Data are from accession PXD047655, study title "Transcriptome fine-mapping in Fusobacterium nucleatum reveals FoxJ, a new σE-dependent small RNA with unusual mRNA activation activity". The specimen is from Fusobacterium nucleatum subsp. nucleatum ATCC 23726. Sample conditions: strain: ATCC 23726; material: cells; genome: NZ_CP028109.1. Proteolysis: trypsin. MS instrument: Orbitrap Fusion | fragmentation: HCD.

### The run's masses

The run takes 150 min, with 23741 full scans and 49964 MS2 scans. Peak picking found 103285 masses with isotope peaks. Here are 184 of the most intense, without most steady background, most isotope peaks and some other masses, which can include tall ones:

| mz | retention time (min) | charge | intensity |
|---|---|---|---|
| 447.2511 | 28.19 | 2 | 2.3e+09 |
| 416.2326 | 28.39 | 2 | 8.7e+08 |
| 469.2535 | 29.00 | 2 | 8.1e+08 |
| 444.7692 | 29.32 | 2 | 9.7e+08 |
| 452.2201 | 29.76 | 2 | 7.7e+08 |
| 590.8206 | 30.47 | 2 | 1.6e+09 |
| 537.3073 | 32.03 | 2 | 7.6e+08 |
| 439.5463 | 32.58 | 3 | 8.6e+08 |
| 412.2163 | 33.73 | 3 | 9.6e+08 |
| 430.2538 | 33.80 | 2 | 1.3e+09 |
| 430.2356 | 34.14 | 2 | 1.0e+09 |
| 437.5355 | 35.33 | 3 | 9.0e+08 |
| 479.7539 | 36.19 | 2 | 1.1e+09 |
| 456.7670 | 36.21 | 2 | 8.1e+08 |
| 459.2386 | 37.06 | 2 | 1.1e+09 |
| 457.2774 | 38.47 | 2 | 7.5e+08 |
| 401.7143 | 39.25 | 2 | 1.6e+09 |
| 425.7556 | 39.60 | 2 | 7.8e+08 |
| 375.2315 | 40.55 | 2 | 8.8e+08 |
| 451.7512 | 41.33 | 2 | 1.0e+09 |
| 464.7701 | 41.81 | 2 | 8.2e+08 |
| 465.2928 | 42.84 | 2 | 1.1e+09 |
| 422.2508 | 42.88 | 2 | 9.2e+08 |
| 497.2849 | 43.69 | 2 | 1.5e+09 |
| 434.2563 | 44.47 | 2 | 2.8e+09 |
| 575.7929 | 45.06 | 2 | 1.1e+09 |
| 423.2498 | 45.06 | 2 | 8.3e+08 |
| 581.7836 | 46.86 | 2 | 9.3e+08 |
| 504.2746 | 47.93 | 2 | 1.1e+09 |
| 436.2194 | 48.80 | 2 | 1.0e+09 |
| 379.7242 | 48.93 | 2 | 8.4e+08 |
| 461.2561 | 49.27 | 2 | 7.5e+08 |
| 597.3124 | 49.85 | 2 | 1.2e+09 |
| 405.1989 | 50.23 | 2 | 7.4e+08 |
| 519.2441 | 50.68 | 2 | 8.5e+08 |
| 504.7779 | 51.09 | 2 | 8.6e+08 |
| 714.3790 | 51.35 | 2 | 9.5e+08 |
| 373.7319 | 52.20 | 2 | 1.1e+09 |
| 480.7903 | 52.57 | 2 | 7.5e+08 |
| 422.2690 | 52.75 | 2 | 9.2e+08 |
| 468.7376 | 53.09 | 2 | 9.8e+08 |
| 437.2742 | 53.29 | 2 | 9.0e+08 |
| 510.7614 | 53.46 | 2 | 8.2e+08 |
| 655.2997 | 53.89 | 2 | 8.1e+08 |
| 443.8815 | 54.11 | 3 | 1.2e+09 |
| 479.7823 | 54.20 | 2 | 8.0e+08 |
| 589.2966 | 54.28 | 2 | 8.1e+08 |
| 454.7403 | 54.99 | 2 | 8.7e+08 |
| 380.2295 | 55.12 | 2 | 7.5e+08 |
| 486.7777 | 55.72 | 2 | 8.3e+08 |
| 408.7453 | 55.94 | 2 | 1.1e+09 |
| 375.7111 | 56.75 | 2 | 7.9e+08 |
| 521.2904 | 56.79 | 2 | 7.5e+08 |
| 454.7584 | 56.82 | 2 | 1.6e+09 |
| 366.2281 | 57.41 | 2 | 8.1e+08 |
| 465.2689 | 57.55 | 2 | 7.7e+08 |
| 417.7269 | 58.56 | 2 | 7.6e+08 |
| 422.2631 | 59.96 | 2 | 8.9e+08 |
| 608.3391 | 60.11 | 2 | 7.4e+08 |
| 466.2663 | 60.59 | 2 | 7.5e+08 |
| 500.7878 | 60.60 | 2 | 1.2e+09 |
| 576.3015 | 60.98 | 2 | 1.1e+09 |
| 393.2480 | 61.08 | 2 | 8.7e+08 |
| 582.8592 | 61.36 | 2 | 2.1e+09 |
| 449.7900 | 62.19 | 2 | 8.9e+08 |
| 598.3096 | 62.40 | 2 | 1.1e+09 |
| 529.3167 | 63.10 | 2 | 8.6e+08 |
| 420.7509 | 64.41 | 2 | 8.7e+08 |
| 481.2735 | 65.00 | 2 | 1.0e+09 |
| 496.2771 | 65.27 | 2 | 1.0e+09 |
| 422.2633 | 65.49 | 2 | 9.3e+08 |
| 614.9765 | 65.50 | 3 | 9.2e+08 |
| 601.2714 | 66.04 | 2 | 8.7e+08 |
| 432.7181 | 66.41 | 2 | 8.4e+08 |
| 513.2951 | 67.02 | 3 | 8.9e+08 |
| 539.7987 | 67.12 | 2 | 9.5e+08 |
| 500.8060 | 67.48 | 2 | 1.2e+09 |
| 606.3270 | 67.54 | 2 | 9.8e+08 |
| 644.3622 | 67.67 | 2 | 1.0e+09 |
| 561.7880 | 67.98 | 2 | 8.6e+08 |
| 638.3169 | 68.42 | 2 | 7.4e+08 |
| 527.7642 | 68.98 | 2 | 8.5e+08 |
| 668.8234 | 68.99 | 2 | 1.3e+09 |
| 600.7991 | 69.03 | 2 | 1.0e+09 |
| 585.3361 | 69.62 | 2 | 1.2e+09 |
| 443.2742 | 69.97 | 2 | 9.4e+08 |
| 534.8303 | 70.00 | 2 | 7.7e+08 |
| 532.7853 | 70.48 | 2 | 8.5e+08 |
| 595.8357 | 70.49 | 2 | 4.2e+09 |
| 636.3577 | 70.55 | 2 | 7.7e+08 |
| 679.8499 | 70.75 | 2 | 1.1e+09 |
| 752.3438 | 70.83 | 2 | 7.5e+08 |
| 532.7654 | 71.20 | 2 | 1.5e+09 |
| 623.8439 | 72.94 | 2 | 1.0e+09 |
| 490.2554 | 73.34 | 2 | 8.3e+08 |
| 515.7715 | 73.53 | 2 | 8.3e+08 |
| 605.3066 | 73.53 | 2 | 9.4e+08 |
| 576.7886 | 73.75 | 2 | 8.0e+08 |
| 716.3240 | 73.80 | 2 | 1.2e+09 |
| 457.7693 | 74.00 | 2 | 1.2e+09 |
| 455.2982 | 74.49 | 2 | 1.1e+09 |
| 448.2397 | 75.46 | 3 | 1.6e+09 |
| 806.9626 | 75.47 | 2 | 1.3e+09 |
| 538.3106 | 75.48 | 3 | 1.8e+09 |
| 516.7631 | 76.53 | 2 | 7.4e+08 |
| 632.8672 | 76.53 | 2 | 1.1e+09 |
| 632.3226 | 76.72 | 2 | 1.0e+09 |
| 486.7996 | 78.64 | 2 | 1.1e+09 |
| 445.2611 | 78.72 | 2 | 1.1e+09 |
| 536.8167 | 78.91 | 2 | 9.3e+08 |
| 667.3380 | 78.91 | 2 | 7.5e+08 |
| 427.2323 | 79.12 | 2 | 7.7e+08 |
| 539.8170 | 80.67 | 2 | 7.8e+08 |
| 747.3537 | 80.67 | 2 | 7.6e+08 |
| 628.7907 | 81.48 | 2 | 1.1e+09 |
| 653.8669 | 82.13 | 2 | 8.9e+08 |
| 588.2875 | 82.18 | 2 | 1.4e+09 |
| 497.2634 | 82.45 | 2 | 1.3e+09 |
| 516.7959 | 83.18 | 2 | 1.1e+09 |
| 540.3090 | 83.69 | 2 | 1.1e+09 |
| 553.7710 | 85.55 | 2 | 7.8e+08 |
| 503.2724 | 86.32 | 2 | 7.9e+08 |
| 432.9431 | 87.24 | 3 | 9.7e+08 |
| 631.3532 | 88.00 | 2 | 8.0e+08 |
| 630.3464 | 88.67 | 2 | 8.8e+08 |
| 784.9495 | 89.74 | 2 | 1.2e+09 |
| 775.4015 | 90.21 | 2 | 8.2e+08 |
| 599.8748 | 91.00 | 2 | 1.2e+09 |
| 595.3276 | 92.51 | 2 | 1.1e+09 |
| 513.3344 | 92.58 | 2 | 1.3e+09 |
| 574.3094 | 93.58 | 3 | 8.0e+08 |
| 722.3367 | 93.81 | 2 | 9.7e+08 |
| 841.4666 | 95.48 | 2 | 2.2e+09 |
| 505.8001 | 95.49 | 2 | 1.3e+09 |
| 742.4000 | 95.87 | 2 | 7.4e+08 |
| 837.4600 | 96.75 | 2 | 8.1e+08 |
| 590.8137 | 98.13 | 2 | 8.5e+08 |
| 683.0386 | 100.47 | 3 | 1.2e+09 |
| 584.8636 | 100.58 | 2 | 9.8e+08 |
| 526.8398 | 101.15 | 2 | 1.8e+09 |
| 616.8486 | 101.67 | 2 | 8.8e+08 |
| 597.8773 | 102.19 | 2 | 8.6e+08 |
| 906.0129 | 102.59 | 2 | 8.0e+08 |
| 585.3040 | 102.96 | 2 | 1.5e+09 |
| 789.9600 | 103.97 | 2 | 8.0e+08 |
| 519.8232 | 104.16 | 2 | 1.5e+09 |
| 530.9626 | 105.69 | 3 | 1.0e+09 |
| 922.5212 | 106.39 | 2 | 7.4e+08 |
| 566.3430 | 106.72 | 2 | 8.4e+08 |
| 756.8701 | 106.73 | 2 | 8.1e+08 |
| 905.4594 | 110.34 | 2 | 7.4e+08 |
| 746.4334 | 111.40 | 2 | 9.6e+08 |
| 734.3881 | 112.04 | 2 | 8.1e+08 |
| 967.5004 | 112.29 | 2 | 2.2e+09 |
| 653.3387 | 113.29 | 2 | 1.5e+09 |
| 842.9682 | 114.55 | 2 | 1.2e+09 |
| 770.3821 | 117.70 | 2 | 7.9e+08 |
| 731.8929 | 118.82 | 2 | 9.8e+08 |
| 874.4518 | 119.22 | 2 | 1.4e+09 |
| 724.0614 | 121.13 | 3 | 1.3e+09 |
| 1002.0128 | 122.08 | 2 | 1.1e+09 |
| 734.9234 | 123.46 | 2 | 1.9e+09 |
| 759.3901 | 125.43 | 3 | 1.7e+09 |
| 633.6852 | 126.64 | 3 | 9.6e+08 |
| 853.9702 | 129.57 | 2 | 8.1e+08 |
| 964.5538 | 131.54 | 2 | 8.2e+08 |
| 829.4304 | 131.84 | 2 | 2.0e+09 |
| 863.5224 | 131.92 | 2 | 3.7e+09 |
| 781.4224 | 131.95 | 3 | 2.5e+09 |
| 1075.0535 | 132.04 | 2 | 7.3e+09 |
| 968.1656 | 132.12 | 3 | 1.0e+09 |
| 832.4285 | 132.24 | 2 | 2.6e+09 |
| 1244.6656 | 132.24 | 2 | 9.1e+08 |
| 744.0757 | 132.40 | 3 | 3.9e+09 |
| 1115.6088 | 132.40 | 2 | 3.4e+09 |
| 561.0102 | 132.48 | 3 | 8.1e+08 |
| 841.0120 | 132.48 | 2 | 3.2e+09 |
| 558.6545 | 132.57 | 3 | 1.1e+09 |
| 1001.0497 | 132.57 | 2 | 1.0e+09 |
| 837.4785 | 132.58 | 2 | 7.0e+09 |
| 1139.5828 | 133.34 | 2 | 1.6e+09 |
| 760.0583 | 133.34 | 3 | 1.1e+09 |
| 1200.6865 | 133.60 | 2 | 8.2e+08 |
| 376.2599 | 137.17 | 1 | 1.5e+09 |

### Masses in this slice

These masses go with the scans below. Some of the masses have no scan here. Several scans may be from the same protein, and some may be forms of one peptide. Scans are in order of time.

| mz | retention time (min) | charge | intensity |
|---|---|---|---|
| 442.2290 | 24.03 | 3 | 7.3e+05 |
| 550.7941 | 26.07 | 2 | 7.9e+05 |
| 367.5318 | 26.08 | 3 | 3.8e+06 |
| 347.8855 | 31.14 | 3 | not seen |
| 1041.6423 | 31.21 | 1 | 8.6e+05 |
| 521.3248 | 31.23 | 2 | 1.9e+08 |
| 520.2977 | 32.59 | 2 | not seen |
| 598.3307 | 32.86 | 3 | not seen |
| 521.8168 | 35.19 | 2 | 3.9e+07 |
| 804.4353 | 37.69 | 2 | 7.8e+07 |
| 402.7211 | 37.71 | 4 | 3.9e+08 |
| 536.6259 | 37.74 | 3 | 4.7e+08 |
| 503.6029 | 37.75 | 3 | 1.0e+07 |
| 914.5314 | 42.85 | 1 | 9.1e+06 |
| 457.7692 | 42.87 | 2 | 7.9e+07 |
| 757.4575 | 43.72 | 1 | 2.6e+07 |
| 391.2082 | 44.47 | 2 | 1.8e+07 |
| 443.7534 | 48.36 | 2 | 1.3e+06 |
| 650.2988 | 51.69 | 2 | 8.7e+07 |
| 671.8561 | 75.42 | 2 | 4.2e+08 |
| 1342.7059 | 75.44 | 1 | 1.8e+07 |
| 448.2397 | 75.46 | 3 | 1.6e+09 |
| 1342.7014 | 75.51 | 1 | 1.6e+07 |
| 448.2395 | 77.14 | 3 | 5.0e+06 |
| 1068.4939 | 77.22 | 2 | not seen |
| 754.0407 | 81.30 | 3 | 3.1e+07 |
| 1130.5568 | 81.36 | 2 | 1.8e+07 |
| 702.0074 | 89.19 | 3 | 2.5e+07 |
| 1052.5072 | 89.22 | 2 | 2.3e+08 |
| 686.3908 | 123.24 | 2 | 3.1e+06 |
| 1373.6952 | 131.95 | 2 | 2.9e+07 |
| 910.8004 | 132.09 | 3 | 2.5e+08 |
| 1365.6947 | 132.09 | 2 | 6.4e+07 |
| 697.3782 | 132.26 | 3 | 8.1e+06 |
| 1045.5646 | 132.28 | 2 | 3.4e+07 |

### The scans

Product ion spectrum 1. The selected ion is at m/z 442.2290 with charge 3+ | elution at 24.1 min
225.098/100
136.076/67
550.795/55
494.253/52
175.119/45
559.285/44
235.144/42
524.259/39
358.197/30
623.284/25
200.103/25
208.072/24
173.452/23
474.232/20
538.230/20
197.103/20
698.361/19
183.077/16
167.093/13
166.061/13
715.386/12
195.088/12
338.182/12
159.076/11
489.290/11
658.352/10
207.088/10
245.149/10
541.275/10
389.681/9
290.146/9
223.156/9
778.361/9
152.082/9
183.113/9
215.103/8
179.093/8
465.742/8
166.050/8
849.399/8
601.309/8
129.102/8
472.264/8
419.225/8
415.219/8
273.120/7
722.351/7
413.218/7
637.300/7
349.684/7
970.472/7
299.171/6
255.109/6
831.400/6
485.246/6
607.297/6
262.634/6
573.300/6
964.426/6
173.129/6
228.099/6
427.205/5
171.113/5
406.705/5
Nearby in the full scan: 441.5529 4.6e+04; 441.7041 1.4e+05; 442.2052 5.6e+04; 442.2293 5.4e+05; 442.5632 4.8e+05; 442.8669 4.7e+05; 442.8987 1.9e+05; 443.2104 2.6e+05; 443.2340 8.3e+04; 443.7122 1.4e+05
Match: SHIGTNPETGRR (confidence 99%)
Identified fragments:
  159.076 internal GT
  171.113 internal IG
  175.119 y1
  197.103 a2
  207.088 b2-H2O
  225.098 b2
  245.149 y4 2+
  255.109 internal GTN-H2O
  273.120 internal GTN
  338.182 b3
  349.684 y6-NH3 2+
  358.197 y6 2+
  406.705 y7-NH3 2+
  413.218 y11 3+
  415.219 y7 2+
  465.742 y8 2+
  472.264 y4-NH3
  485.246 y9-H2O 2+
  489.290 y4
  494.253 y9 2+
  541.275 internal PETGR
  550.795 y10 2+
  601.309 y5-NH3
  698.361 y6-NH3
  715.386 y6
  970.472 y9-NH3

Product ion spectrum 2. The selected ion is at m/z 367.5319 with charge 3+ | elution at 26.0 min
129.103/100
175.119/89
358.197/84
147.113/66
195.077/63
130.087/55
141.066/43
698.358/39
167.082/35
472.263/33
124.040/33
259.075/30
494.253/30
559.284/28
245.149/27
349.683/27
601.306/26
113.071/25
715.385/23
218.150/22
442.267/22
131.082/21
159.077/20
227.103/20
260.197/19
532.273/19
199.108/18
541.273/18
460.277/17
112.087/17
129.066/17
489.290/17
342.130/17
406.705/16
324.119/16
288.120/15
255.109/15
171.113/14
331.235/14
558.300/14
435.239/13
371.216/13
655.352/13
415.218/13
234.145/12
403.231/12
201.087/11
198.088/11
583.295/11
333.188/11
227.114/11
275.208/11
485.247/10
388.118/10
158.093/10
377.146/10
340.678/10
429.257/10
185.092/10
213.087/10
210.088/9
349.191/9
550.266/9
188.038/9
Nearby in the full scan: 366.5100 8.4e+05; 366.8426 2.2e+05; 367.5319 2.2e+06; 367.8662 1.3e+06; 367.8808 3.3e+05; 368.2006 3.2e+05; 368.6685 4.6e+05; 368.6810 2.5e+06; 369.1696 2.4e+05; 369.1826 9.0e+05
Compared with scan 1, the neutral mass is about 224.09 Da lighter. Shared peaks include that scan's y1, y4, y4 2+, y6, y6 2+, y7 2+ and y9 2+.
Match: IGTNPETGRR (confidence 99%)
Identified fragments:
  112.087 R-NH3 immonium
  158.093 y1-NH3
  171.113 b2
  175.119 y1
  245.149 y4 2+
  288.120 internal ETG
  349.191 y6-H2O 2+
  349.683 y6-NH3 2+
  358.197 y6 2+
  371.216 y3-NH3
  406.705 y7-NH3 2+
  415.218 y7 2+
  472.263 y4-NH3
  485.247 y9-H2O 2+
  489.290 y4
  494.253 y9 2+
  541.273 internal PETGR
  601.306 y5-NH3
  698.358 y6-NH3
  715.385 y6

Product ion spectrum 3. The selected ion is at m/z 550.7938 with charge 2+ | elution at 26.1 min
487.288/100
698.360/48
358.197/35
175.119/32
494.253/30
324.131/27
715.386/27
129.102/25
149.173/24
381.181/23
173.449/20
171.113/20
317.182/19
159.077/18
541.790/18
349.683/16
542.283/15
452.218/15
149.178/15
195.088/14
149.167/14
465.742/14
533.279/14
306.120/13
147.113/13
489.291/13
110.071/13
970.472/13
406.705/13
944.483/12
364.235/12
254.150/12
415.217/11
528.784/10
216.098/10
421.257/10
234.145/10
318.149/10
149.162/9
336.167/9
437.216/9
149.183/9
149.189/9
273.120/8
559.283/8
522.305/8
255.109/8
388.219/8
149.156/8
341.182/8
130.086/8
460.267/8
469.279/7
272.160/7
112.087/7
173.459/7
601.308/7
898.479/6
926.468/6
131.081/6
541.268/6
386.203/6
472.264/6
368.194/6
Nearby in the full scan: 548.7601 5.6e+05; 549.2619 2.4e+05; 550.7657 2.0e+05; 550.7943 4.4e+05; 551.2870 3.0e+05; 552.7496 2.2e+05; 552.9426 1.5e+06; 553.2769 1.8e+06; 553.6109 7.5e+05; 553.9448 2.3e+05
The same neutral mass as scan 2, in a different charge state and at about the same time. Shared peaks include scan 2's b2, y1, y4, y6, y6 2+, y7 2+ and y9 2+.
Match: IGTNPETGRR (confidence 99%)
Identified fragments:
  112.087 R-NH3 immonium
  171.113 b2
  175.119 y1
  254.150 b3-H2O
  255.109 internal GTN-H2O
  272.160 b3
  273.120 internal GTN
  349.683 y6-NH3 2+
  358.197 y6 2+
  368.194 b4-H2O
  386.203 b4
  406.705 y7-NH3 2+
  415.217 y7 2+
  465.742 y8 2+
  472.264 y4-NH3
  489.291 y4
  494.253 y9 2+
  541.790 precursor-H2O 2+
  542.283 precursor-NH3 2+
  601.308 y5-NH3
  698.360 y6-NH3
  715.386 y6
  898.479 a9
  926.468 b9
  970.472 y9-NH3

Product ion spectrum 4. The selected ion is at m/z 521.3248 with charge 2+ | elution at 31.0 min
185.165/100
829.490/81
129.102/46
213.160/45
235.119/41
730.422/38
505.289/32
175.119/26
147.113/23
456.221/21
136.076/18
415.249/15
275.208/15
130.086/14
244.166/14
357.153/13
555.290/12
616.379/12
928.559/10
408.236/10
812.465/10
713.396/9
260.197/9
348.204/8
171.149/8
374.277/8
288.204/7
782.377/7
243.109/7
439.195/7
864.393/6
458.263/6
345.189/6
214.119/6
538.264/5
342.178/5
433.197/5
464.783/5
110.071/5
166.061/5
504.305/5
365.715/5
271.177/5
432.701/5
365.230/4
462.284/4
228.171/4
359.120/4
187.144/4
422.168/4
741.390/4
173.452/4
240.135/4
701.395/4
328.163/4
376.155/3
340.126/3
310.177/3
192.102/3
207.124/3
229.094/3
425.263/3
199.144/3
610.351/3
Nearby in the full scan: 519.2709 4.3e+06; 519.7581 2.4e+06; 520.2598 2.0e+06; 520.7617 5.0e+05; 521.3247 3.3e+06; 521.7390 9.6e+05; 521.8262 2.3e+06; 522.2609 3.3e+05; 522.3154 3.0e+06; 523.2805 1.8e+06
Match: LVVNNQVKK (confidence 99%)
Identified fragments:
  129.102 y1-H2O
  130.086 y1-NH3
  147.113 y1
  171.149 internal VV-CO
  185.165 a2
  199.144 internal VV
  213.160 b2
  214.119 internal VN
  228.171 internal VK
  229.094 internal NN
  243.109 internal NQ
  275.208 y2
  328.163 internal VNN
  342.178 internal NQV
  357.153 internal NNQ
  365.715 y6 2+
  374.277 y3
  415.249 y7 2+
  456.221 internal VNNQ
  464.783 y8 2+
  616.379 y5
  713.396 y6-NH3
  730.422 y6
  812.465 y7-NH3
  829.490 y7
  928.559 y8

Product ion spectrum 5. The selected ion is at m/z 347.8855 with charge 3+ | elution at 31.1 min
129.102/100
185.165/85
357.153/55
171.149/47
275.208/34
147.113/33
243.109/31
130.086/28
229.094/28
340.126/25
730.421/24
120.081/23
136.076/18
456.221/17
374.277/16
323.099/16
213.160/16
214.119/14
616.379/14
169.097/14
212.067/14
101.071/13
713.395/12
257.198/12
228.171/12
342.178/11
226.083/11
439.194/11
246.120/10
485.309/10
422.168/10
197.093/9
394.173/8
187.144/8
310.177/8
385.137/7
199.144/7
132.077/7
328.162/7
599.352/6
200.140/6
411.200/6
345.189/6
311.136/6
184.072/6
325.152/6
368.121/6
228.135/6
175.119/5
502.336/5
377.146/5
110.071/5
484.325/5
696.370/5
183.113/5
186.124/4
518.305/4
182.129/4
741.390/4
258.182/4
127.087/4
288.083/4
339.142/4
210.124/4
The same neutral mass as scan 4, in a different charge state and at about the same time. Shared peaks include scan 4's b2, y1, y2, y3, y5 and y6.
Match: LVVNNQVKK (confidence 99%)
Identified fragments:
  101.071 Q immonium
  129.102 y1-H2O
  130.086 y1-NH3
  147.113 y1
  185.165 a2
  213.160 b2
  257.198 y2-H2O
  258.182 y2-NH3
  275.208 y2
  328.162 internal VNN
  342.178 internal NQV
  357.153 internal NNQ
  374.277 y3
  456.221 internal VNNQ
  484.325 y4-H2O
  485.309 y4-NH3
  502.336 y4
  599.352 y5-NH3
  616.379 y5
  713.395 y6-NH3
  730.421 y6

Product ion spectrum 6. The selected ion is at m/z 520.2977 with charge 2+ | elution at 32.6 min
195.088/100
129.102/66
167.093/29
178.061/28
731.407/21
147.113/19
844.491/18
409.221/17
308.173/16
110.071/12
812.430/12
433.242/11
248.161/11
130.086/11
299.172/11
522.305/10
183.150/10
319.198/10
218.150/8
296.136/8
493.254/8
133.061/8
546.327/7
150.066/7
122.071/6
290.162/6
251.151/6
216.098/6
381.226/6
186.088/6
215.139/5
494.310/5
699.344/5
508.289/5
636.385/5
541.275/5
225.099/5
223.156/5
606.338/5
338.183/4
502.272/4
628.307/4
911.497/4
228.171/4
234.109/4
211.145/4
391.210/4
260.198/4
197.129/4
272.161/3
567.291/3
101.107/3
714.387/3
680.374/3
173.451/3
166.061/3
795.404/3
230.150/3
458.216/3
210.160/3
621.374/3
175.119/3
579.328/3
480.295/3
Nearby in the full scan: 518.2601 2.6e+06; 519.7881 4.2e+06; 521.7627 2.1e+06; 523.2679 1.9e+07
Match: KVIASHIGTN (confidence 90%)
Identified fragments:
  101.107 a1
  110.071 H immonium
  133.061 y1
  210.160 b2-H2O
  211.145 b2-NH3
  216.098 y2-H2O
  228.171 b2
  234.109 y2
  541.275 y5
  628.307 y6
  636.385 b6
  699.344 y7
  795.404 y8-NH3
  812.430 y8
  911.497 y9

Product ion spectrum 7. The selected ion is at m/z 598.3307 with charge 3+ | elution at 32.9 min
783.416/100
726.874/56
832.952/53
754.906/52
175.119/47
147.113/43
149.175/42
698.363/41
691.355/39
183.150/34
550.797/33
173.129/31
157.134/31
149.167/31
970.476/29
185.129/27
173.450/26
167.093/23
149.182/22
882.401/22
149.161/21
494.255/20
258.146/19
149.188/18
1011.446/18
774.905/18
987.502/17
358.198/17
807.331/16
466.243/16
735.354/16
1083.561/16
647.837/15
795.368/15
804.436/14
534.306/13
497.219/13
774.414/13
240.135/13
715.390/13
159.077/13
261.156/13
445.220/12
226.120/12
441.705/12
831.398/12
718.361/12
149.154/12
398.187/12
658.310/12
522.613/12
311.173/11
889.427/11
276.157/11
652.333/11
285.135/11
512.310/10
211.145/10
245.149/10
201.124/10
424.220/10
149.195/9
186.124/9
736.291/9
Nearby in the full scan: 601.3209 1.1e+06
Relative to scan 1, the neutral mass is about 468.31 Da heavier. Recurring here: that scan's y1, y4 2+, y6, y6 2+, y9 2+ and y10 2+.
Match: KVIASH[+57.0215]IGTNPETGRR (confidence 75%)
Identified fragments:
  157.134 internal IA-CO
  159.077 internal AS
  175.119 y1
  185.129 internal IA
  211.145 b2-NH3
  245.149 y4 2+
  358.198 y6 2+
  466.243 internal IASH[+57.0215]
  494.255 y9 2+
  522.613 y14 3+
  550.797 y10 2+
  647.837 y11 2+
  691.355 y12 2+
  698.363 y6-NH3
  715.390 y6
  718.361 y13-NH3 2+
  726.874 y13 2+
  774.414 y14-H2O 2+
  774.905 y14-NH3 2+
  783.416 y14 2+
  832.952 y15 2+
  970.476 y9-NH3
  987.502 y9
  1083.561 y10-NH3

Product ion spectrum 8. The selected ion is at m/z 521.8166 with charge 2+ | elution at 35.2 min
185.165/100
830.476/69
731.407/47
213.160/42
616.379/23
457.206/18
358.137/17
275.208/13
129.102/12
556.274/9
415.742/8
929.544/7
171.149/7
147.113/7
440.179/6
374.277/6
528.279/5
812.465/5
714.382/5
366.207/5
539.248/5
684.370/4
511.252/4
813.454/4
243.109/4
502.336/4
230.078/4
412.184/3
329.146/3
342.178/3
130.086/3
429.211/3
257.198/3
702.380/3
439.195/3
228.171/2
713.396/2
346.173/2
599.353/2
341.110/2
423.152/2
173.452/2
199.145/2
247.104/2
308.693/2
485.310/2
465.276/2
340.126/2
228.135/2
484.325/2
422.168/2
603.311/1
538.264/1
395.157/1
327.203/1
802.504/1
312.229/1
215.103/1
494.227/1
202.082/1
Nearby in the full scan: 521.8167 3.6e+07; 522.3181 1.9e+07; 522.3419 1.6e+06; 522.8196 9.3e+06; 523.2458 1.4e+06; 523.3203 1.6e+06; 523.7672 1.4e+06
Relative to scan 4, this peptide measures about 0.98 Da heavier. Recurring here: that scan's b2, y1, y2, y3 and y5. Moved by the same mass, divided by the ion's charge: that scan's y6 to 731.407, y6 2+ to 366.207, y7 to 830.476, y7 2+ to 415.742, y8 to 929.544.
Match: LVVN[+0.9840]NQVKK (confidence 99%)
Identified fragments:
  129.102 y1-H2O
  130.086 y1-NH3
  147.113 y1
  171.149 internal VV-CO
  185.165 a2
  199.145 internal VV
  202.082 internal N[+0.9840]N-CO
  213.160 b2
  215.103 internal VN[+0.9840]
  228.135 internal QV
  228.171 internal VK
  230.078 internal N[+0.9840]N
  243.109 internal NQ
  257.198 y2-H2O
  275.208 y2
  308.693 y5 2+
  312.229 b3
  329.146 internal VN[+0.9840]N
  342.178 internal NQV
  358.137 internal N[+0.9840]NQ
  366.207 y6 2+
  374.277 y3
  415.742 y7 2+
  457.206 internal VN[+0.9840]NQ
  465.276 y8 2+
  484.325 y4-H2O
  485.310 y4-NH3
  502.336 y4
  599.353 y5-NH3
  616.379 y5
  714.382 y6-NH3
  731.407 y6
  813.454 y7-NH3
  830.476 y7
  929.544 y8

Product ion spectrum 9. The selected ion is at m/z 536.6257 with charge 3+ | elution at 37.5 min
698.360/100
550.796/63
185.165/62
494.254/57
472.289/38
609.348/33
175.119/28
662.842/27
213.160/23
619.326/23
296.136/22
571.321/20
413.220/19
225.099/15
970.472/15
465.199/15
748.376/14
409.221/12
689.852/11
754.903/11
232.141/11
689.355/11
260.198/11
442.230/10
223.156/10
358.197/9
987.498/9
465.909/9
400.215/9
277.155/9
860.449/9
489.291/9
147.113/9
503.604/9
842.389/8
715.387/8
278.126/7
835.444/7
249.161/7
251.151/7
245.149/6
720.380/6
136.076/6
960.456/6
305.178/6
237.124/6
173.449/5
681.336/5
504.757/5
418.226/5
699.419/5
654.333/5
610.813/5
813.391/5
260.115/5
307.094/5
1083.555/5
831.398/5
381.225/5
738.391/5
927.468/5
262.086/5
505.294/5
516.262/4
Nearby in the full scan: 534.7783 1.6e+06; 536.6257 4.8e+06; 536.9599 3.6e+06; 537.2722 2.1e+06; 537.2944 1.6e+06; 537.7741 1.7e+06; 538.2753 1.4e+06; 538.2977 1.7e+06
Relative to scan 1, the neutral mass is about 283.19 Da heavier. The peaks in common include scan 1's y1, y4, y4 2+, y6, y6 2+, y9 2+ and y10 2+.
Match: VIASHIGTNPETGRR (confidence 99%)
Identified fragments:
  175.119 y1
  185.165 a2
  213.160 b2
  223.156 internal HI-CO
  225.099 internal SH
  245.149 y4 2+
  251.151 internal HI
  278.126 internal ASH-H2O
  296.136 internal ASH
  358.197 y6 2+
  409.221 internal IASH
  442.230 y12 3+
  465.909 y13 3+
  489.291 y4
  494.254 y9 2+
  503.604 y14 3+
  550.796 y10 2+
  610.813 b12 2+
  619.326 y11 2+
  654.333 y12-NH3 2+
  662.842 y12 2+
  689.355 y13-H2O 2+
  689.852 y13-NH3 2+
  698.360 y13 2+
  715.387 y6
  754.903 y14 2+
  970.472 y9-NH3
  987.498 y9
  1083.555 y10-NH3

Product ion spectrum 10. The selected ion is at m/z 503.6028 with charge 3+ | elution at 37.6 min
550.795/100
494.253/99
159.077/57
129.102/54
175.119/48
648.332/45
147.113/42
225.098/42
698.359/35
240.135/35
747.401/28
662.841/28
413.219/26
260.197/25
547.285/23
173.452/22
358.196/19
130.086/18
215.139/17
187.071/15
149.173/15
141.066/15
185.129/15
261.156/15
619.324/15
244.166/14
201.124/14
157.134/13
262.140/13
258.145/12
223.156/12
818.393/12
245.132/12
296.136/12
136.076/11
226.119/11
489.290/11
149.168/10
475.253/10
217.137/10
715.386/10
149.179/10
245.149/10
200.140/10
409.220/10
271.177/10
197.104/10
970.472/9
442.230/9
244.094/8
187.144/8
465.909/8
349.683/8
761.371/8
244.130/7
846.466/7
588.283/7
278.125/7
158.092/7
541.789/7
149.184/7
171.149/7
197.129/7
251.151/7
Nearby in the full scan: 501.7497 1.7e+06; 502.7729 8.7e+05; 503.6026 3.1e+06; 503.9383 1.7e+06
Compared with scan 9, the neutral mass is about 99.07 Da lighter. The two peak together, so the shorter may have broken off the longer in the ion source. Shared peaks include that scan's y6 2+, y9 2+, y10 2+, y11 2+, y12 2+, y12 3+, y13 2+ and y13 3+.
Match: IASHIGTNPETGRR (confidence 99%)
Identified fragments:
  157.134 a2
  158.092 y1-NH3
  175.119 y1
  185.129 b2
  244.166 a3
  245.149 y4 2+
  278.125 internal ASH-H2O
  296.136 internal ASH
  349.683 y6-NH3 2+
  358.196 y6 2+
  409.220 b4
  413.219 y11 3+
  442.230 y12 3+
  465.909 y13 3+
  489.290 y4
  494.253 y9 2+
  541.789 y10-H2O 2+
  550.795 y10 2+
  619.324 y11 2+
  662.841 y12 2+
  698.359 y13 2+
  715.386 y6
  970.472 y9-NH3

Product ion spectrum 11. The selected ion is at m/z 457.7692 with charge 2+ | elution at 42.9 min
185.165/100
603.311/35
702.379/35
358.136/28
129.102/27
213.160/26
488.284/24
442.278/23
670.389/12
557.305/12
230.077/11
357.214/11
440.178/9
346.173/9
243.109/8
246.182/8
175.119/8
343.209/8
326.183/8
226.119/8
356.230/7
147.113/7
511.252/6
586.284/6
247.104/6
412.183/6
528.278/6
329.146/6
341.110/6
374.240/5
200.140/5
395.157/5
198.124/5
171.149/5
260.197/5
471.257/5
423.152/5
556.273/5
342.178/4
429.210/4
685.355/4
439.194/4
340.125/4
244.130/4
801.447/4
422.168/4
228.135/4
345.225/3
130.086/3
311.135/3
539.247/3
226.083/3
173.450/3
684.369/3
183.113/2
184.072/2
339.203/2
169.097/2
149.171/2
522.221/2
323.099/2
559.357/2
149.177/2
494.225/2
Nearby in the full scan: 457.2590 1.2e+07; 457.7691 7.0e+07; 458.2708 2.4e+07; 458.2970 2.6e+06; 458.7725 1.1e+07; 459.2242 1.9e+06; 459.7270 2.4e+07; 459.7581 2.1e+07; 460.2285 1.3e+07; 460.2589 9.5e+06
Compared with scan 8, this peptide measures about 128.09 Da lighter. Recurring here: that scan's b2 and y1. Shifted by that mass: that scan's y3 to 246.182 (y2 here), y4 to 374.240 (y3 here), y5 to 488.284 (y4 here), y6 to 603.311 (y5 here), y7 to 702.379 (y6 here).
Match: LVVN[+0.9840]NQVK (confidence 98%)
Identified fragments:
  129.102 y1-H2O
  130.086 y1-NH3
  147.113 y1
  185.165 a2
  200.140 internal QV-CO
  213.160 b2
  228.135 internal QV
  230.077 internal N[+0.9840]N
  243.109 internal NQ
  246.182 y2
  329.146 internal VN[+0.9840]N
  342.178 internal NQV
  356.230 y3-H2O
  357.214 y3-NH3
  358.136 internal N[+0.9840]NQ
  374.240 y3
  471.257 y4-NH3
  488.284 y4
  586.284 y5-NH3
  603.311 y5
  685.355 y6-NH3
  702.379 y6
  801.447 y7

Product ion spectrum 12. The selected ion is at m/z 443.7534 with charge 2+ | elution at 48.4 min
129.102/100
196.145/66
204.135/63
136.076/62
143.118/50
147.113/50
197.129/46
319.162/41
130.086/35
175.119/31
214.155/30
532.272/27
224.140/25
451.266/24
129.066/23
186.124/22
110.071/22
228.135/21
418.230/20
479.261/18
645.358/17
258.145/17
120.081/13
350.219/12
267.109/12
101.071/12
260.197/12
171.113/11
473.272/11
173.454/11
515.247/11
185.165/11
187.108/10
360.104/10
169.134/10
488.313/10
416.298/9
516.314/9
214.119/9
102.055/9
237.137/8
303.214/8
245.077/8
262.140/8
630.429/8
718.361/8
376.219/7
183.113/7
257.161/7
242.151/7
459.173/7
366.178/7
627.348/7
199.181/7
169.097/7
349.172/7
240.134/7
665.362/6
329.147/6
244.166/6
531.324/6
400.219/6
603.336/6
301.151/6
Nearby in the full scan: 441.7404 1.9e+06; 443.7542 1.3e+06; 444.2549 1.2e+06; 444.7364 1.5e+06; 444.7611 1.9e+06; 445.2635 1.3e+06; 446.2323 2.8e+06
Match: QIINVDGK (confidence 99%)
Identified fragments:
  101.071 a1
  129.102 y1-H2O
  130.086 y1-NH3
  147.113 y1
  186.124 y2-H2O
  187.108 y2-NH3
  204.135 y2
  214.155 a2
  224.140 b2-H2O
  242.151 b2
  301.151 y3-H2O
  319.162 y3
  329.147 internal NVD
  400.219 y4-H2O
  418.230 y4
  451.266 b4-H2O
  515.247 y5-NH3
  532.272 y5
  627.348 y6-H2O
  645.358 y6
  665.362 b6-H2O

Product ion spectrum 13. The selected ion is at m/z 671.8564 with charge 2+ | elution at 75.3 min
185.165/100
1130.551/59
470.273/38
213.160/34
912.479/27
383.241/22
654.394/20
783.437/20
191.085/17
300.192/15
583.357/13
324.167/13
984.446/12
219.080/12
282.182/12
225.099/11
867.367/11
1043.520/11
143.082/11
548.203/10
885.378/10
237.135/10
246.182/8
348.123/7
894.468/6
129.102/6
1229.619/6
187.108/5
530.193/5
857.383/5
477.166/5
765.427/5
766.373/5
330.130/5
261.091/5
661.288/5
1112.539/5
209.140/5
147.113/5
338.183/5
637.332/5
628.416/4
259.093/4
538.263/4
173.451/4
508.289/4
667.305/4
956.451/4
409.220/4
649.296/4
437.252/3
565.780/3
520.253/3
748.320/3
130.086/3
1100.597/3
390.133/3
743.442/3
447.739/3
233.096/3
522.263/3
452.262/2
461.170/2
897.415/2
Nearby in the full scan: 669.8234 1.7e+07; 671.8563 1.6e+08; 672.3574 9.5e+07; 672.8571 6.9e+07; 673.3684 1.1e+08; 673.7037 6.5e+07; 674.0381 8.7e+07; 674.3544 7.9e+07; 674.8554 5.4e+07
Match: IVSMEEAISHVK (confidence 99%)
Identified fragments:
  129.102 y1-H2O
  130.086 y1-NH3
  147.113 y1
  185.165 a2
  187.108 internal VS
  191.085 internal SM-CO
  209.140 internal HV-CO
  213.160 b2
  219.080 internal SM
  225.099 internal SH
  233.096 internal ME-CO
  237.135 internal HV
  246.182 y2
  259.093 internal EE
  261.091 internal ME
  282.182 b3-H2O
  300.192 b3
  324.167 internal SHV
  330.130 internal EEA
  338.183 internal ISH
  348.123 internal SME
  383.241 y3
  390.133 internal MEE
  409.220 internal AISH
  437.252 internal ISHV
  447.739 y8-H2O 2+
  452.262 y4-H2O
  461.170 internal MEEA
  470.273 y4
  477.166 internal SMEE
  522.263 y9 2+
  565.780 y10 2+
  583.357 y5
  654.394 y6
  765.427 y7-H2O
  783.437 y7
  894.468 y8-H2O
  912.479 y8
  1043.520 y9
  1112.539 y10-H2O
  1130.551 y10
  1229.619 y11

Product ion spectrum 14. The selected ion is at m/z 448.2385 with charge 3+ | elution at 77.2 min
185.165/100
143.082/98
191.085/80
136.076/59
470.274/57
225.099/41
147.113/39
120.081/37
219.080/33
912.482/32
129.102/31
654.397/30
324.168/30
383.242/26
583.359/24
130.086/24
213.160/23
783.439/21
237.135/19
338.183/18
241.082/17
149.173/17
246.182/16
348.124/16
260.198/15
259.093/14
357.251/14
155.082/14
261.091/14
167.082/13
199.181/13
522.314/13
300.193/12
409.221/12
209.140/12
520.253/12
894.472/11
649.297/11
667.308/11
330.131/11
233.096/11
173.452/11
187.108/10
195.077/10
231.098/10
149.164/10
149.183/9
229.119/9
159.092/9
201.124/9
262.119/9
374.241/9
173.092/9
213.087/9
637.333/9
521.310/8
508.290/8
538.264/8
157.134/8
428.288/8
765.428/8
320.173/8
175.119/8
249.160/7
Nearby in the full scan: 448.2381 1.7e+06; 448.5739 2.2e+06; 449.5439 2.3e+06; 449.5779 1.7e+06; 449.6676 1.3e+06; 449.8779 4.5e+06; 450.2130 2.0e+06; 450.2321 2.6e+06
The same neutral mass as scan 13, in a different charge state, but 2 min later. Shared peaks include scan 13's y1, y2, y3, y4, y5, y6, y7 and y8.
Match: IVSMEEAISHVK (confidence 99%)
Identified fragments:
  129.102 y1-H2O
  130.086 y1-NH3
  147.113 y1
  185.165 a2
  213.160 b2
  246.182 y2
  300.193 b3
  320.173 internal ISH-H2O
  324.168 internal SHV
  330.131 internal EEA
  338.183 internal ISH
  348.124 internal SME
  383.242 y3
  409.221 internal AISH
  470.274 y4
  583.359 y5
  654.397 y6
  765.428 y7-H2O
  783.439 y7
  894.472 y8-H2O
  912.482 y8

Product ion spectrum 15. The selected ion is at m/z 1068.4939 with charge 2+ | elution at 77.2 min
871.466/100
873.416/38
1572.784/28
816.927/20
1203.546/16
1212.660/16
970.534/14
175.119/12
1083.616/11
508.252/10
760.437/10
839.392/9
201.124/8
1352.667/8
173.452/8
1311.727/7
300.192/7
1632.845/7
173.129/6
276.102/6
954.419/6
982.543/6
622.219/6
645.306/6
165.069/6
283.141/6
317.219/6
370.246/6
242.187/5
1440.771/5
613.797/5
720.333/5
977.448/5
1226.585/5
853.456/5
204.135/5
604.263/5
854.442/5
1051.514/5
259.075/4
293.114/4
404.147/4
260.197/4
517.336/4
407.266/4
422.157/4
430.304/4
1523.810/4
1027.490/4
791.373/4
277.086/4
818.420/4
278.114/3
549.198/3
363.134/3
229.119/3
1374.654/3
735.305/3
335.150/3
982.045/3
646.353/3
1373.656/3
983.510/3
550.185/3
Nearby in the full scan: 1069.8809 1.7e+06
Match: M[+15.9949]QSGEM[+15.9949]EVELVPQGTLAER (confidence 90%)
Identified fragments:
  175.119 y1
  259.075 b2-NH3
  276.102 b2
  283.141 internal PQG
  363.134 b3
  549.198 b5
  646.353 y6
  853.456 y8-H2O
  854.442 y8-NH3
  871.466 y8
  970.534 y9
  1083.616 y10
  1212.660 y11
  1311.727 y12
  1440.771 y13
  1523.810 y14-CH4SO

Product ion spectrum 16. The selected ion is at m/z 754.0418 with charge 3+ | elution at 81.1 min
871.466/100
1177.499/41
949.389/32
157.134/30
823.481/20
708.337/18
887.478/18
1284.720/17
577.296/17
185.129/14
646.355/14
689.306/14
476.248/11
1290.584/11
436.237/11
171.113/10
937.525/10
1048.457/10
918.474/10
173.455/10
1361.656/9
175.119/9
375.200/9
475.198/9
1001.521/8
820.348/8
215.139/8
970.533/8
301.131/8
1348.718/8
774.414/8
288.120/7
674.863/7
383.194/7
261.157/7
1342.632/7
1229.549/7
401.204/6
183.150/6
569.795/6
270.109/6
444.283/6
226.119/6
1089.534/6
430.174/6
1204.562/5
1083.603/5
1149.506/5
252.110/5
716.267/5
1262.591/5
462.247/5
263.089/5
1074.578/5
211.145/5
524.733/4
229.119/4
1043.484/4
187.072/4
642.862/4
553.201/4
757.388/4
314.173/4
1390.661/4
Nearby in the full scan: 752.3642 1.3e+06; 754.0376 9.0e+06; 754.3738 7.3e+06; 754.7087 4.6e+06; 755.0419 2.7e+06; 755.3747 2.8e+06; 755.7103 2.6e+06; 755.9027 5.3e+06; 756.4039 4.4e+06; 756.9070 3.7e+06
Compared with scan 15, this peptide measures about 124.13 Da heavier. Recurring here: scan 15's y1, y6, y8 and y9.
Match: RMQSGEMEVELVPQGTLAER (confidence 99%)
Identified fragments:
  175.119 y1
  187.072 internal GE
  215.139 internal TL
  226.119 internal PQ
  229.119 internal EV
  375.200 y3
  436.237 y8 2+
  475.198 b8 2+
  524.733 b9 2+
  646.355 y6
  689.306 b6
  757.388 y7-NH3
  774.414 y7
  820.348 b7
  871.466 y8
  949.389 b8
  970.533 y9
  1048.457 b9
  1149.506 a10
  1177.499 b10
  1262.591 a11
  1290.584 b11
Probable co-eluting peptide: AIEANNDLAPLHNPANLM[+15.9949]GIR/3 at m/z 754.06, with b2 185.129, b3 314.173, y8 887.478, y9 1001.521, y12 1348.718

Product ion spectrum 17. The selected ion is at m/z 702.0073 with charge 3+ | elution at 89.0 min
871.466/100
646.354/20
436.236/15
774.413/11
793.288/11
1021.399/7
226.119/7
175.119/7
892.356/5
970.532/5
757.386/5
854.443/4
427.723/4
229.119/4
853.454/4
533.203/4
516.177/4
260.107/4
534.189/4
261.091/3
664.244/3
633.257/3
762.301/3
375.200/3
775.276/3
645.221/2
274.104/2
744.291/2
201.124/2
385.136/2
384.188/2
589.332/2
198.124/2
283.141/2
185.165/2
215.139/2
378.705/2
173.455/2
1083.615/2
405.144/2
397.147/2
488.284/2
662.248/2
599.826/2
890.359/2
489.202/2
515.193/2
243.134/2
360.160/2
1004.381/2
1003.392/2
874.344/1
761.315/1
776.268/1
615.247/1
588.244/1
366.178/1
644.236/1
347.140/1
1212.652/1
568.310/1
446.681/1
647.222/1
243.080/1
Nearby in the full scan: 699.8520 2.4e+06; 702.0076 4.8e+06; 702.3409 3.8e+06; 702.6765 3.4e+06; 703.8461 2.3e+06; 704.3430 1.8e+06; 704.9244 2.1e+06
Relative to scan 15, this peptide measures about 31.97 Da lighter. Recurring here: that scan's y1, y6, y8, y9, y10 and y11.
Match: MQSGEMEVELVPQGTLAER (confidence 99%)
Identified fragments:
  175.119 y1
  198.124 internal PQ-CO
  201.124 internal EV-CO
  215.139 internal TL
  226.119 internal PQ
  229.119 internal EV
  243.080 b2-NH3
  243.134 internal EL
  260.107 b2
  261.091 internal EM
  274.104 internal SGE
  283.141 internal PQG
  347.140 b3
  360.160 internal MEV
  375.200 y3
  378.705 y7-H2O 2+
  384.188 internal PQGT
  405.144 internal SGEM
  427.723 y8-NH3 2+
  436.236 y8 2+
  488.284 y4
  489.202 internal EMEV
  515.193 b5-H2O
  516.177 b5-NH3
  533.203 b5
  568.310 internal PQGTLA
  589.332 y5
  646.354 y6
  647.222 b6-NH3
  664.244 b6
  757.386 y7-NH3
  774.413 y7
  775.276 b7-H2O
  776.268 b7-NH3
  793.288 b7
  853.454 y8-H2O
  854.443 y8-NH3
  871.466 y8
  874.344 b8-H2O
  892.356 b8
  970.532 y9
  1003.392 b9-H2O
  1004.381 b9-NH3
  1021.399 b9
  1083.615 y10
  1212.652 y11

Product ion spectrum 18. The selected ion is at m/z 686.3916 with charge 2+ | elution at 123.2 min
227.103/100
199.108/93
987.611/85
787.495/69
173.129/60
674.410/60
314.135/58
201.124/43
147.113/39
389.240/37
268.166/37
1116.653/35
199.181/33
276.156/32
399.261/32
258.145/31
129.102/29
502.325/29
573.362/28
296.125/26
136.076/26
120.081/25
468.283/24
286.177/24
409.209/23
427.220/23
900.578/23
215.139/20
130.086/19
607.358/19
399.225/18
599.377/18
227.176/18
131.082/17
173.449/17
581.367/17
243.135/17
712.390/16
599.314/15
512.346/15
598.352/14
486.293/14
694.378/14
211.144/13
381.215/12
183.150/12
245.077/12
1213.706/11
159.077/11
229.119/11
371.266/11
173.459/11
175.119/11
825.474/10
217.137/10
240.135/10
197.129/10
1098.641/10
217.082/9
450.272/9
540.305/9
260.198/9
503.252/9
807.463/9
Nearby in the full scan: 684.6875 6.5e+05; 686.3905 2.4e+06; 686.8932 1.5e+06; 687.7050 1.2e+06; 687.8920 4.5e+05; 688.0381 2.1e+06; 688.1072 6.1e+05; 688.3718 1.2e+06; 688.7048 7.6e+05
Match: GTPESIITALIEK (confidence 99%)
Identified fragments:
  129.102 y1-H2O
  130.086 y1-NH3
  131.082 a2
  147.113 y1
  159.077 b2
  258.145 y2-H2O
  268.166 internal ITA-H2O
  276.156 y2
  286.177 internal ITA
  296.125 internal PES-H2O
  314.135 internal PES
  389.240 y3
  399.261 internal IITA
  427.220 internal PESI
  502.325 y4
  540.305 internal PESII
  573.362 y5
  598.352 y11-H2O 2+
  607.358 y11 2+
  674.410 y6
  787.495 y7
  900.578 y8
  987.611 y9
  1098.641 y10-H2O
  1116.653 y10
  1213.706 y11

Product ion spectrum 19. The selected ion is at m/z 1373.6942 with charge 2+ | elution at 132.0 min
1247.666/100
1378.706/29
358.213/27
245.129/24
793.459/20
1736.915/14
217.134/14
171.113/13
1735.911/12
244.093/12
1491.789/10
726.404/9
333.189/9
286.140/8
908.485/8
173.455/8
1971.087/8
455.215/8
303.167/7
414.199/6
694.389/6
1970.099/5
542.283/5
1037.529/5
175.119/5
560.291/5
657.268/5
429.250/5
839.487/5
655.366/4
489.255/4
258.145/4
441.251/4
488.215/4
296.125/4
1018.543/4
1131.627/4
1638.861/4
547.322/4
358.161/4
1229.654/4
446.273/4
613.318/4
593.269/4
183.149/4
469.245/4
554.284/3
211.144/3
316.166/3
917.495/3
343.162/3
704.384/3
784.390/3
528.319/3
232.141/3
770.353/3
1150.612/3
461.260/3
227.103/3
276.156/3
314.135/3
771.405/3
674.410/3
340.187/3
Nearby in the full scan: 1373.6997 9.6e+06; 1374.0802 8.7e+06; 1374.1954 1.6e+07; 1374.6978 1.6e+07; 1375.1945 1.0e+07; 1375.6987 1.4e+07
Match: DGM[+15.9949]TVHIGGFIAC[+57.0215]GTPESIITALIEK (confidence 60%)
Identified fragments:
  258.145 y2-H2O
  276.156 y2
  593.269 b6-CH4SO
  657.268 b6
  674.410 y6
  770.353 b7

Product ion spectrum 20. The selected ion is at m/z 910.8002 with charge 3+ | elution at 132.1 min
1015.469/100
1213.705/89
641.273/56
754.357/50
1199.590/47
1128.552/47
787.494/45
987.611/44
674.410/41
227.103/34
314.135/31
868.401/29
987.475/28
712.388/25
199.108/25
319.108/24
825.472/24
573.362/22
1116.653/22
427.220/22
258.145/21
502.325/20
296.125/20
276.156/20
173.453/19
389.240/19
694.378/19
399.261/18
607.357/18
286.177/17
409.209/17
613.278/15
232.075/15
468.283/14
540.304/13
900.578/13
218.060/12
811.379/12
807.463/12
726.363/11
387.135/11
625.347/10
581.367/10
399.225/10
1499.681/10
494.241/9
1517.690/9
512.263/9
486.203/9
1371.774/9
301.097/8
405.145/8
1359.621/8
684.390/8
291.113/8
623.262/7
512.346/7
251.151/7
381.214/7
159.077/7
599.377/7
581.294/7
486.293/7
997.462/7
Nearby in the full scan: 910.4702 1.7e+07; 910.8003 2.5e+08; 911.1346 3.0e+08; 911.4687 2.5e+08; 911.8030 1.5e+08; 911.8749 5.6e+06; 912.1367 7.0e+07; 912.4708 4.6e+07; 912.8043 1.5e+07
Against scan 18, this peptide measures about 1358.61 Da heavier. The peaks in common include that scan's y5, y6, y7, y8, y9, y10, y11 and y11 2+. Moved by the same mass: that scan's b2 to 1517.690 (b15 here).
Match: DGMTVHIGGFIAC[+57.0215]GTPESIITALIEK (confidence 99%)
Identified fragments:
  159.077 internal GT
  199.108 internal TP
  218.060 internal C[+57.0215]G
  227.103 internal PE
  232.075 internal AC[+57.0215]
  251.151 internal HI
  258.145 y2-H2O
  276.156 y2
  286.177 internal ITA
  296.125 internal PES-H2O
  301.097 internal C[+57.0215]GT-H2O
  314.135 internal PES
  319.108 internal C[+57.0215]GT
  387.135 b4-H2O
  389.240 y3
  399.261 internal IITA
  405.145 b4
  427.220 internal PESI
  486.203 b5-H2O
  502.325 y4
  540.304 internal PESII
  573.362 y5
  607.357 y11 2+
  613.278 a6
  623.262 b6-H2O
  641.273 b6
  674.410 y6
  726.363 a7
  754.357 b7
  787.494 y7
  811.379 b8
  868.401 b9
  900.578 y8
  987.475 a10
  987.611 y9
  997.462 b10-H2O
  1015.469 b10
  1116.653 y10
  1128.552 b11
  1199.590 b12
  1213.705 y11
  1359.621 b13
  1371.774 y13
  1499.681 b15-H2O
  1517.690 b15

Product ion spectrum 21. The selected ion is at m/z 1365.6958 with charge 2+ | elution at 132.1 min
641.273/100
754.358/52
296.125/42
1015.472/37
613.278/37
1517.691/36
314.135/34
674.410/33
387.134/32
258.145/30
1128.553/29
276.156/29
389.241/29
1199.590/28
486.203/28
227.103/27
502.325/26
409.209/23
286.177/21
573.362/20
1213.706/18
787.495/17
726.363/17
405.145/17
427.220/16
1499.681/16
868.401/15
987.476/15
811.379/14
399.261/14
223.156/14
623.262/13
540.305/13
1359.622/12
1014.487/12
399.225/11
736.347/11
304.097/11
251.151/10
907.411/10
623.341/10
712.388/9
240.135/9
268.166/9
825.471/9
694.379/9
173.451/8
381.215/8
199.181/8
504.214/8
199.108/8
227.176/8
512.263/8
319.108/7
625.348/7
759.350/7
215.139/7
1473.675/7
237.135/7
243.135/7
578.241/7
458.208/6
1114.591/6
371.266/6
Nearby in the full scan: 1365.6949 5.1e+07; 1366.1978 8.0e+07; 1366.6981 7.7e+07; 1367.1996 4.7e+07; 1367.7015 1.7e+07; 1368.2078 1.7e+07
Same neutral mass as scan 20, in a different charge state and at about the same time. Recurring here: scan 20's b15, y2, y3, y4, y5, y6, y7 and y11.
Match: DGMTVHIGGFIAC[+57.0215]GTPESIITALIEK (confidence 99%)
Identified fragments:
  199.108 internal TP
  199.181 internal II-CO
  215.139 internal IT
  223.156 internal HI-CO
  227.103 internal PE
  227.176 internal II
  237.135 internal VH
  243.135 internal IE
  251.151 internal HI
  258.145 y2-H2O
  268.166 internal ITA-H2O
  276.156 y2
  286.177 internal ITA
  296.125 internal PES-H2O
  304.097 b3
  314.135 internal PES
  319.108 internal C[+57.0215]GT
  387.134 b4-H2O
  389.241 y3
  399.261 internal IITA
  405.145 b4
  427.220 internal PESI
  486.203 b5-H2O
  502.325 y4
  504.214 b5
  540.305 internal PESII
  573.362 y5
  613.278 a6
  623.262 b6-H2O
  641.273 b6
  674.410 y6
  726.363 a7
  736.347 b7-H2O
  754.358 b7
  759.350 b15 2+
  787.495 y7
  811.379 b8
  868.401 b9
  987.476 a10
  1015.472 b10
  1128.553 b11
  1199.590 b12
  1213.706 y11
  1359.622 b13
  1499.681 b15-H2O
  1517.691 b15

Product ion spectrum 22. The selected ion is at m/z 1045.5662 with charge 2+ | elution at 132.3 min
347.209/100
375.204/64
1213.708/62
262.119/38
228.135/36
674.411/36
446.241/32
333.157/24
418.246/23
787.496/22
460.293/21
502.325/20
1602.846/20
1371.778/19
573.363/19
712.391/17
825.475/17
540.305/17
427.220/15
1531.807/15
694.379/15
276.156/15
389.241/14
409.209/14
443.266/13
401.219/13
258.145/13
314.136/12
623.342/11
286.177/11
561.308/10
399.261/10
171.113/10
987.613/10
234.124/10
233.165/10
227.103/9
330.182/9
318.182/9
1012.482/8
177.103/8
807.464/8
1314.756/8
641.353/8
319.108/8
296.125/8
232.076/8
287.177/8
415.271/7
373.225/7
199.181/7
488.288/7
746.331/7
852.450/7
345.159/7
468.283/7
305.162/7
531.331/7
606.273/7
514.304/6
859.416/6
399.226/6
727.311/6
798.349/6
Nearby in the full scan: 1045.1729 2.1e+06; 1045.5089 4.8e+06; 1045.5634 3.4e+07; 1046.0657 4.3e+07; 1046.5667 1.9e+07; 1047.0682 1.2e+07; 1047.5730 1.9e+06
Compared with scan 21, the neutral mass is about 640.26 Da lighter. The peaks in common include that scan's y2, y3, y4, y5, y6, y7 and y11. Shifted by that mass: that scan's b9 to 228.135 (b3 here), b10 to 375.204 (b4 here), b11 to 488.288 (b5 here).
Match: IGGFIAC[+57.0215]GTPESIITALIEK (confidence 99%)
Identified fragments:
  171.113 b2
  228.135 b3
  258.145 y2-H2O
  262.119 internal GGF
  276.156 y2
  286.177 internal ITA
  296.125 internal PES-H2O
  314.136 internal PES
  318.182 internal GFI
  319.108 internal C[+57.0215]GT
  345.159 internal IAC[+57.0215]
  347.209 a4
  375.204 b4
  389.241 y3
  399.261 internal IITA
  427.220 internal PESI
  460.293 a5
  488.288 b5
  502.325 y4
  540.305 internal PESII
  573.363 y5
  641.353 internal PESIIT
  674.411 y6
  787.496 y7
  859.416 b9-H2O
  987.613 y9
  1213.708 y11
  1314.756 y12
  1371.778 y13
  1531.807 y14
  1602.846 y15

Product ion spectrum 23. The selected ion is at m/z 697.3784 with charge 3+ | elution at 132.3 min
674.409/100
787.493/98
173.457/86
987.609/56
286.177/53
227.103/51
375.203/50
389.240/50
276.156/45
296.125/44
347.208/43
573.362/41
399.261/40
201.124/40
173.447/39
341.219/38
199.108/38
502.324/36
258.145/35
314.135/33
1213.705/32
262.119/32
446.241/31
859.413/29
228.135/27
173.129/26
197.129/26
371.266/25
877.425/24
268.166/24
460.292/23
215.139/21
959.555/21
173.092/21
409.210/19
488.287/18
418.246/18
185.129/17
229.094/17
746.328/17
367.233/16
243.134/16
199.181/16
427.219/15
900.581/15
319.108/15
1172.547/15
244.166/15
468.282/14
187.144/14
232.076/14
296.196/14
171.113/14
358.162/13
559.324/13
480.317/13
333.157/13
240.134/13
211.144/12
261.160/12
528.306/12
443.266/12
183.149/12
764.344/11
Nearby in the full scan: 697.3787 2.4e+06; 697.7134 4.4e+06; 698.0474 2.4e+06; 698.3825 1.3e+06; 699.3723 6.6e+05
Same neutral mass as scan 22, at another charge and at about the same time. Recurring here: that scan's y2, y3, y4, y5, y6, y7, y9 and y11.
Match: IGGFIAC[+57.0215]GTPESIITALIEK (confidence 99%)
Identified fragments:
  171.113 b2
  228.135 b3
  258.145 y2-H2O
  262.119 internal GGF
  268.166 internal ITA-H2O
  276.156 y2
  286.177 internal ITA
  296.125 internal PES-H2O
  314.135 internal PES
  319.108 internal C[+57.0215]GT
  347.208 a4
  375.203 b4
  389.240 y3
  399.261 internal IITA
  427.219 internal PESI
  460.292 a5
  488.287 b5
  502.324 y4
  559.324 b6
  573.362 y5
  674.409 y6
  787.493 y7
  859.413 b9-H2O
  877.425 b9
  900.581 y8
  987.609 y9
  1172.547 b12-H2O
  1213.705 y11

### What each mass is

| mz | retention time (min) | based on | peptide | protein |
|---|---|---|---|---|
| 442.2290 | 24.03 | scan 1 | SHIGTNPETGRR | ctfA |
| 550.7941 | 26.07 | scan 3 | IGTNPETGRR | ctfA |
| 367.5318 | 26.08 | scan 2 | IGTNPETGRR | ctfA |
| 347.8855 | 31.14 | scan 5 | LVVNNQVKK | ctfA |
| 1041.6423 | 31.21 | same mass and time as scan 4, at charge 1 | LVVNNQVKK | ctfA |
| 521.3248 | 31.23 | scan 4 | LVVNNQVKK | ctfA |
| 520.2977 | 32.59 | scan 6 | KVIASHIGTN | ctfA |
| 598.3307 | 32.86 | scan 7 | KVIASH[+57.0215]IGTNPETGRR (uncertain) | ctfA, if the peptide is right |
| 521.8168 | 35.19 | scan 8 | LVVN[+0.9840]NQVKK | ctfA |
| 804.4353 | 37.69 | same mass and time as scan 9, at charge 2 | VIASHIGTNPETGRR | ctfA |
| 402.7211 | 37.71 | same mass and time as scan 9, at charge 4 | VIASHIGTNPETGRR | ctfA |
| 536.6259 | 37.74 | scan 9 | VIASHIGTNPETGRR | ctfA |
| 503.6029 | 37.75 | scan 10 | IASHIGTNPETGRR | ctfA |
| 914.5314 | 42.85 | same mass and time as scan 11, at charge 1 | LVVN[+0.9840]NQVK | ctfA |
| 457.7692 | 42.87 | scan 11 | LVVN[+0.9840]NQVK | ctfA |
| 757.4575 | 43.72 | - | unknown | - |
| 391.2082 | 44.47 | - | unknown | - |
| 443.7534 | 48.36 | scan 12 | QIINVDGK | ctfA |
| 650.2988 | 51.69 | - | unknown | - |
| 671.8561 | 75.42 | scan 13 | IVSMEEAISHVK | ctfA |
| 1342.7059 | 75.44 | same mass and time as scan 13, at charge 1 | IVSMEEAISHVK | ctfA |
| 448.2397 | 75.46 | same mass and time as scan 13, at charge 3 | IVSMEEAISHVK | ctfA |
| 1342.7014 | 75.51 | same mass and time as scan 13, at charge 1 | IVSMEEAISHVK | ctfA |
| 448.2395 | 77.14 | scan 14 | IVSMEEAISHVK | ctfA |
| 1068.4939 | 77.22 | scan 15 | M[+15.9949]QSGEM[+15.9949]EVELVPQGTLAER | ctfA |
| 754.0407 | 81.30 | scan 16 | RMQSGEMEVELVPQGTLAER | ctfA |
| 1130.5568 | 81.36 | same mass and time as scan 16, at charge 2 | RMQSGEMEVELVPQGTLAER | ctfA |
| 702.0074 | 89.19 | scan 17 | MQSGEMEVELVPQGTLAER | ctfA |
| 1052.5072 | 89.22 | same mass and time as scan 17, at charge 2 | MQSGEMEVELVPQGTLAER | ctfA |
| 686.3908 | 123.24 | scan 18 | GTPESIITALIEK | ctfA |
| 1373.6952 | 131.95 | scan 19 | DGM[+15.9949]TVHIGGFIAC[+57.0215]GTPESIITALIEK (uncertain) | ctfA, if the peptide is right |
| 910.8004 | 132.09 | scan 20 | DGMTVHIGGFIAC[+57.0215]GTPESIITALIEK | ctfA |
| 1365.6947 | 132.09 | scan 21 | DGMTVHIGGFIAC[+57.0215]GTPESIITALIEK | ctfA |
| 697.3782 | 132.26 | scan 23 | IGGFIAC[+57.0215]GTPESIITALIEK | ctfA |
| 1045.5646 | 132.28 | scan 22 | IGGFIAC[+57.0215]GTPESIITALIEK | ctfA |

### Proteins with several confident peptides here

- Scans 1, 2, 3, 4, 5, 6, 8, 9, 10, 11, 12, 13, 14, 15, 16, 17, 18, 20, 21, 22 and 23: 14 peptides of 3-oxoacid CoA-transferase, A subunit (ctfA, D5RCS0). These scans cover residues 5-42, 64-106 and 132-139 of its 217 residues. Scans 7 and 19 may belong here too.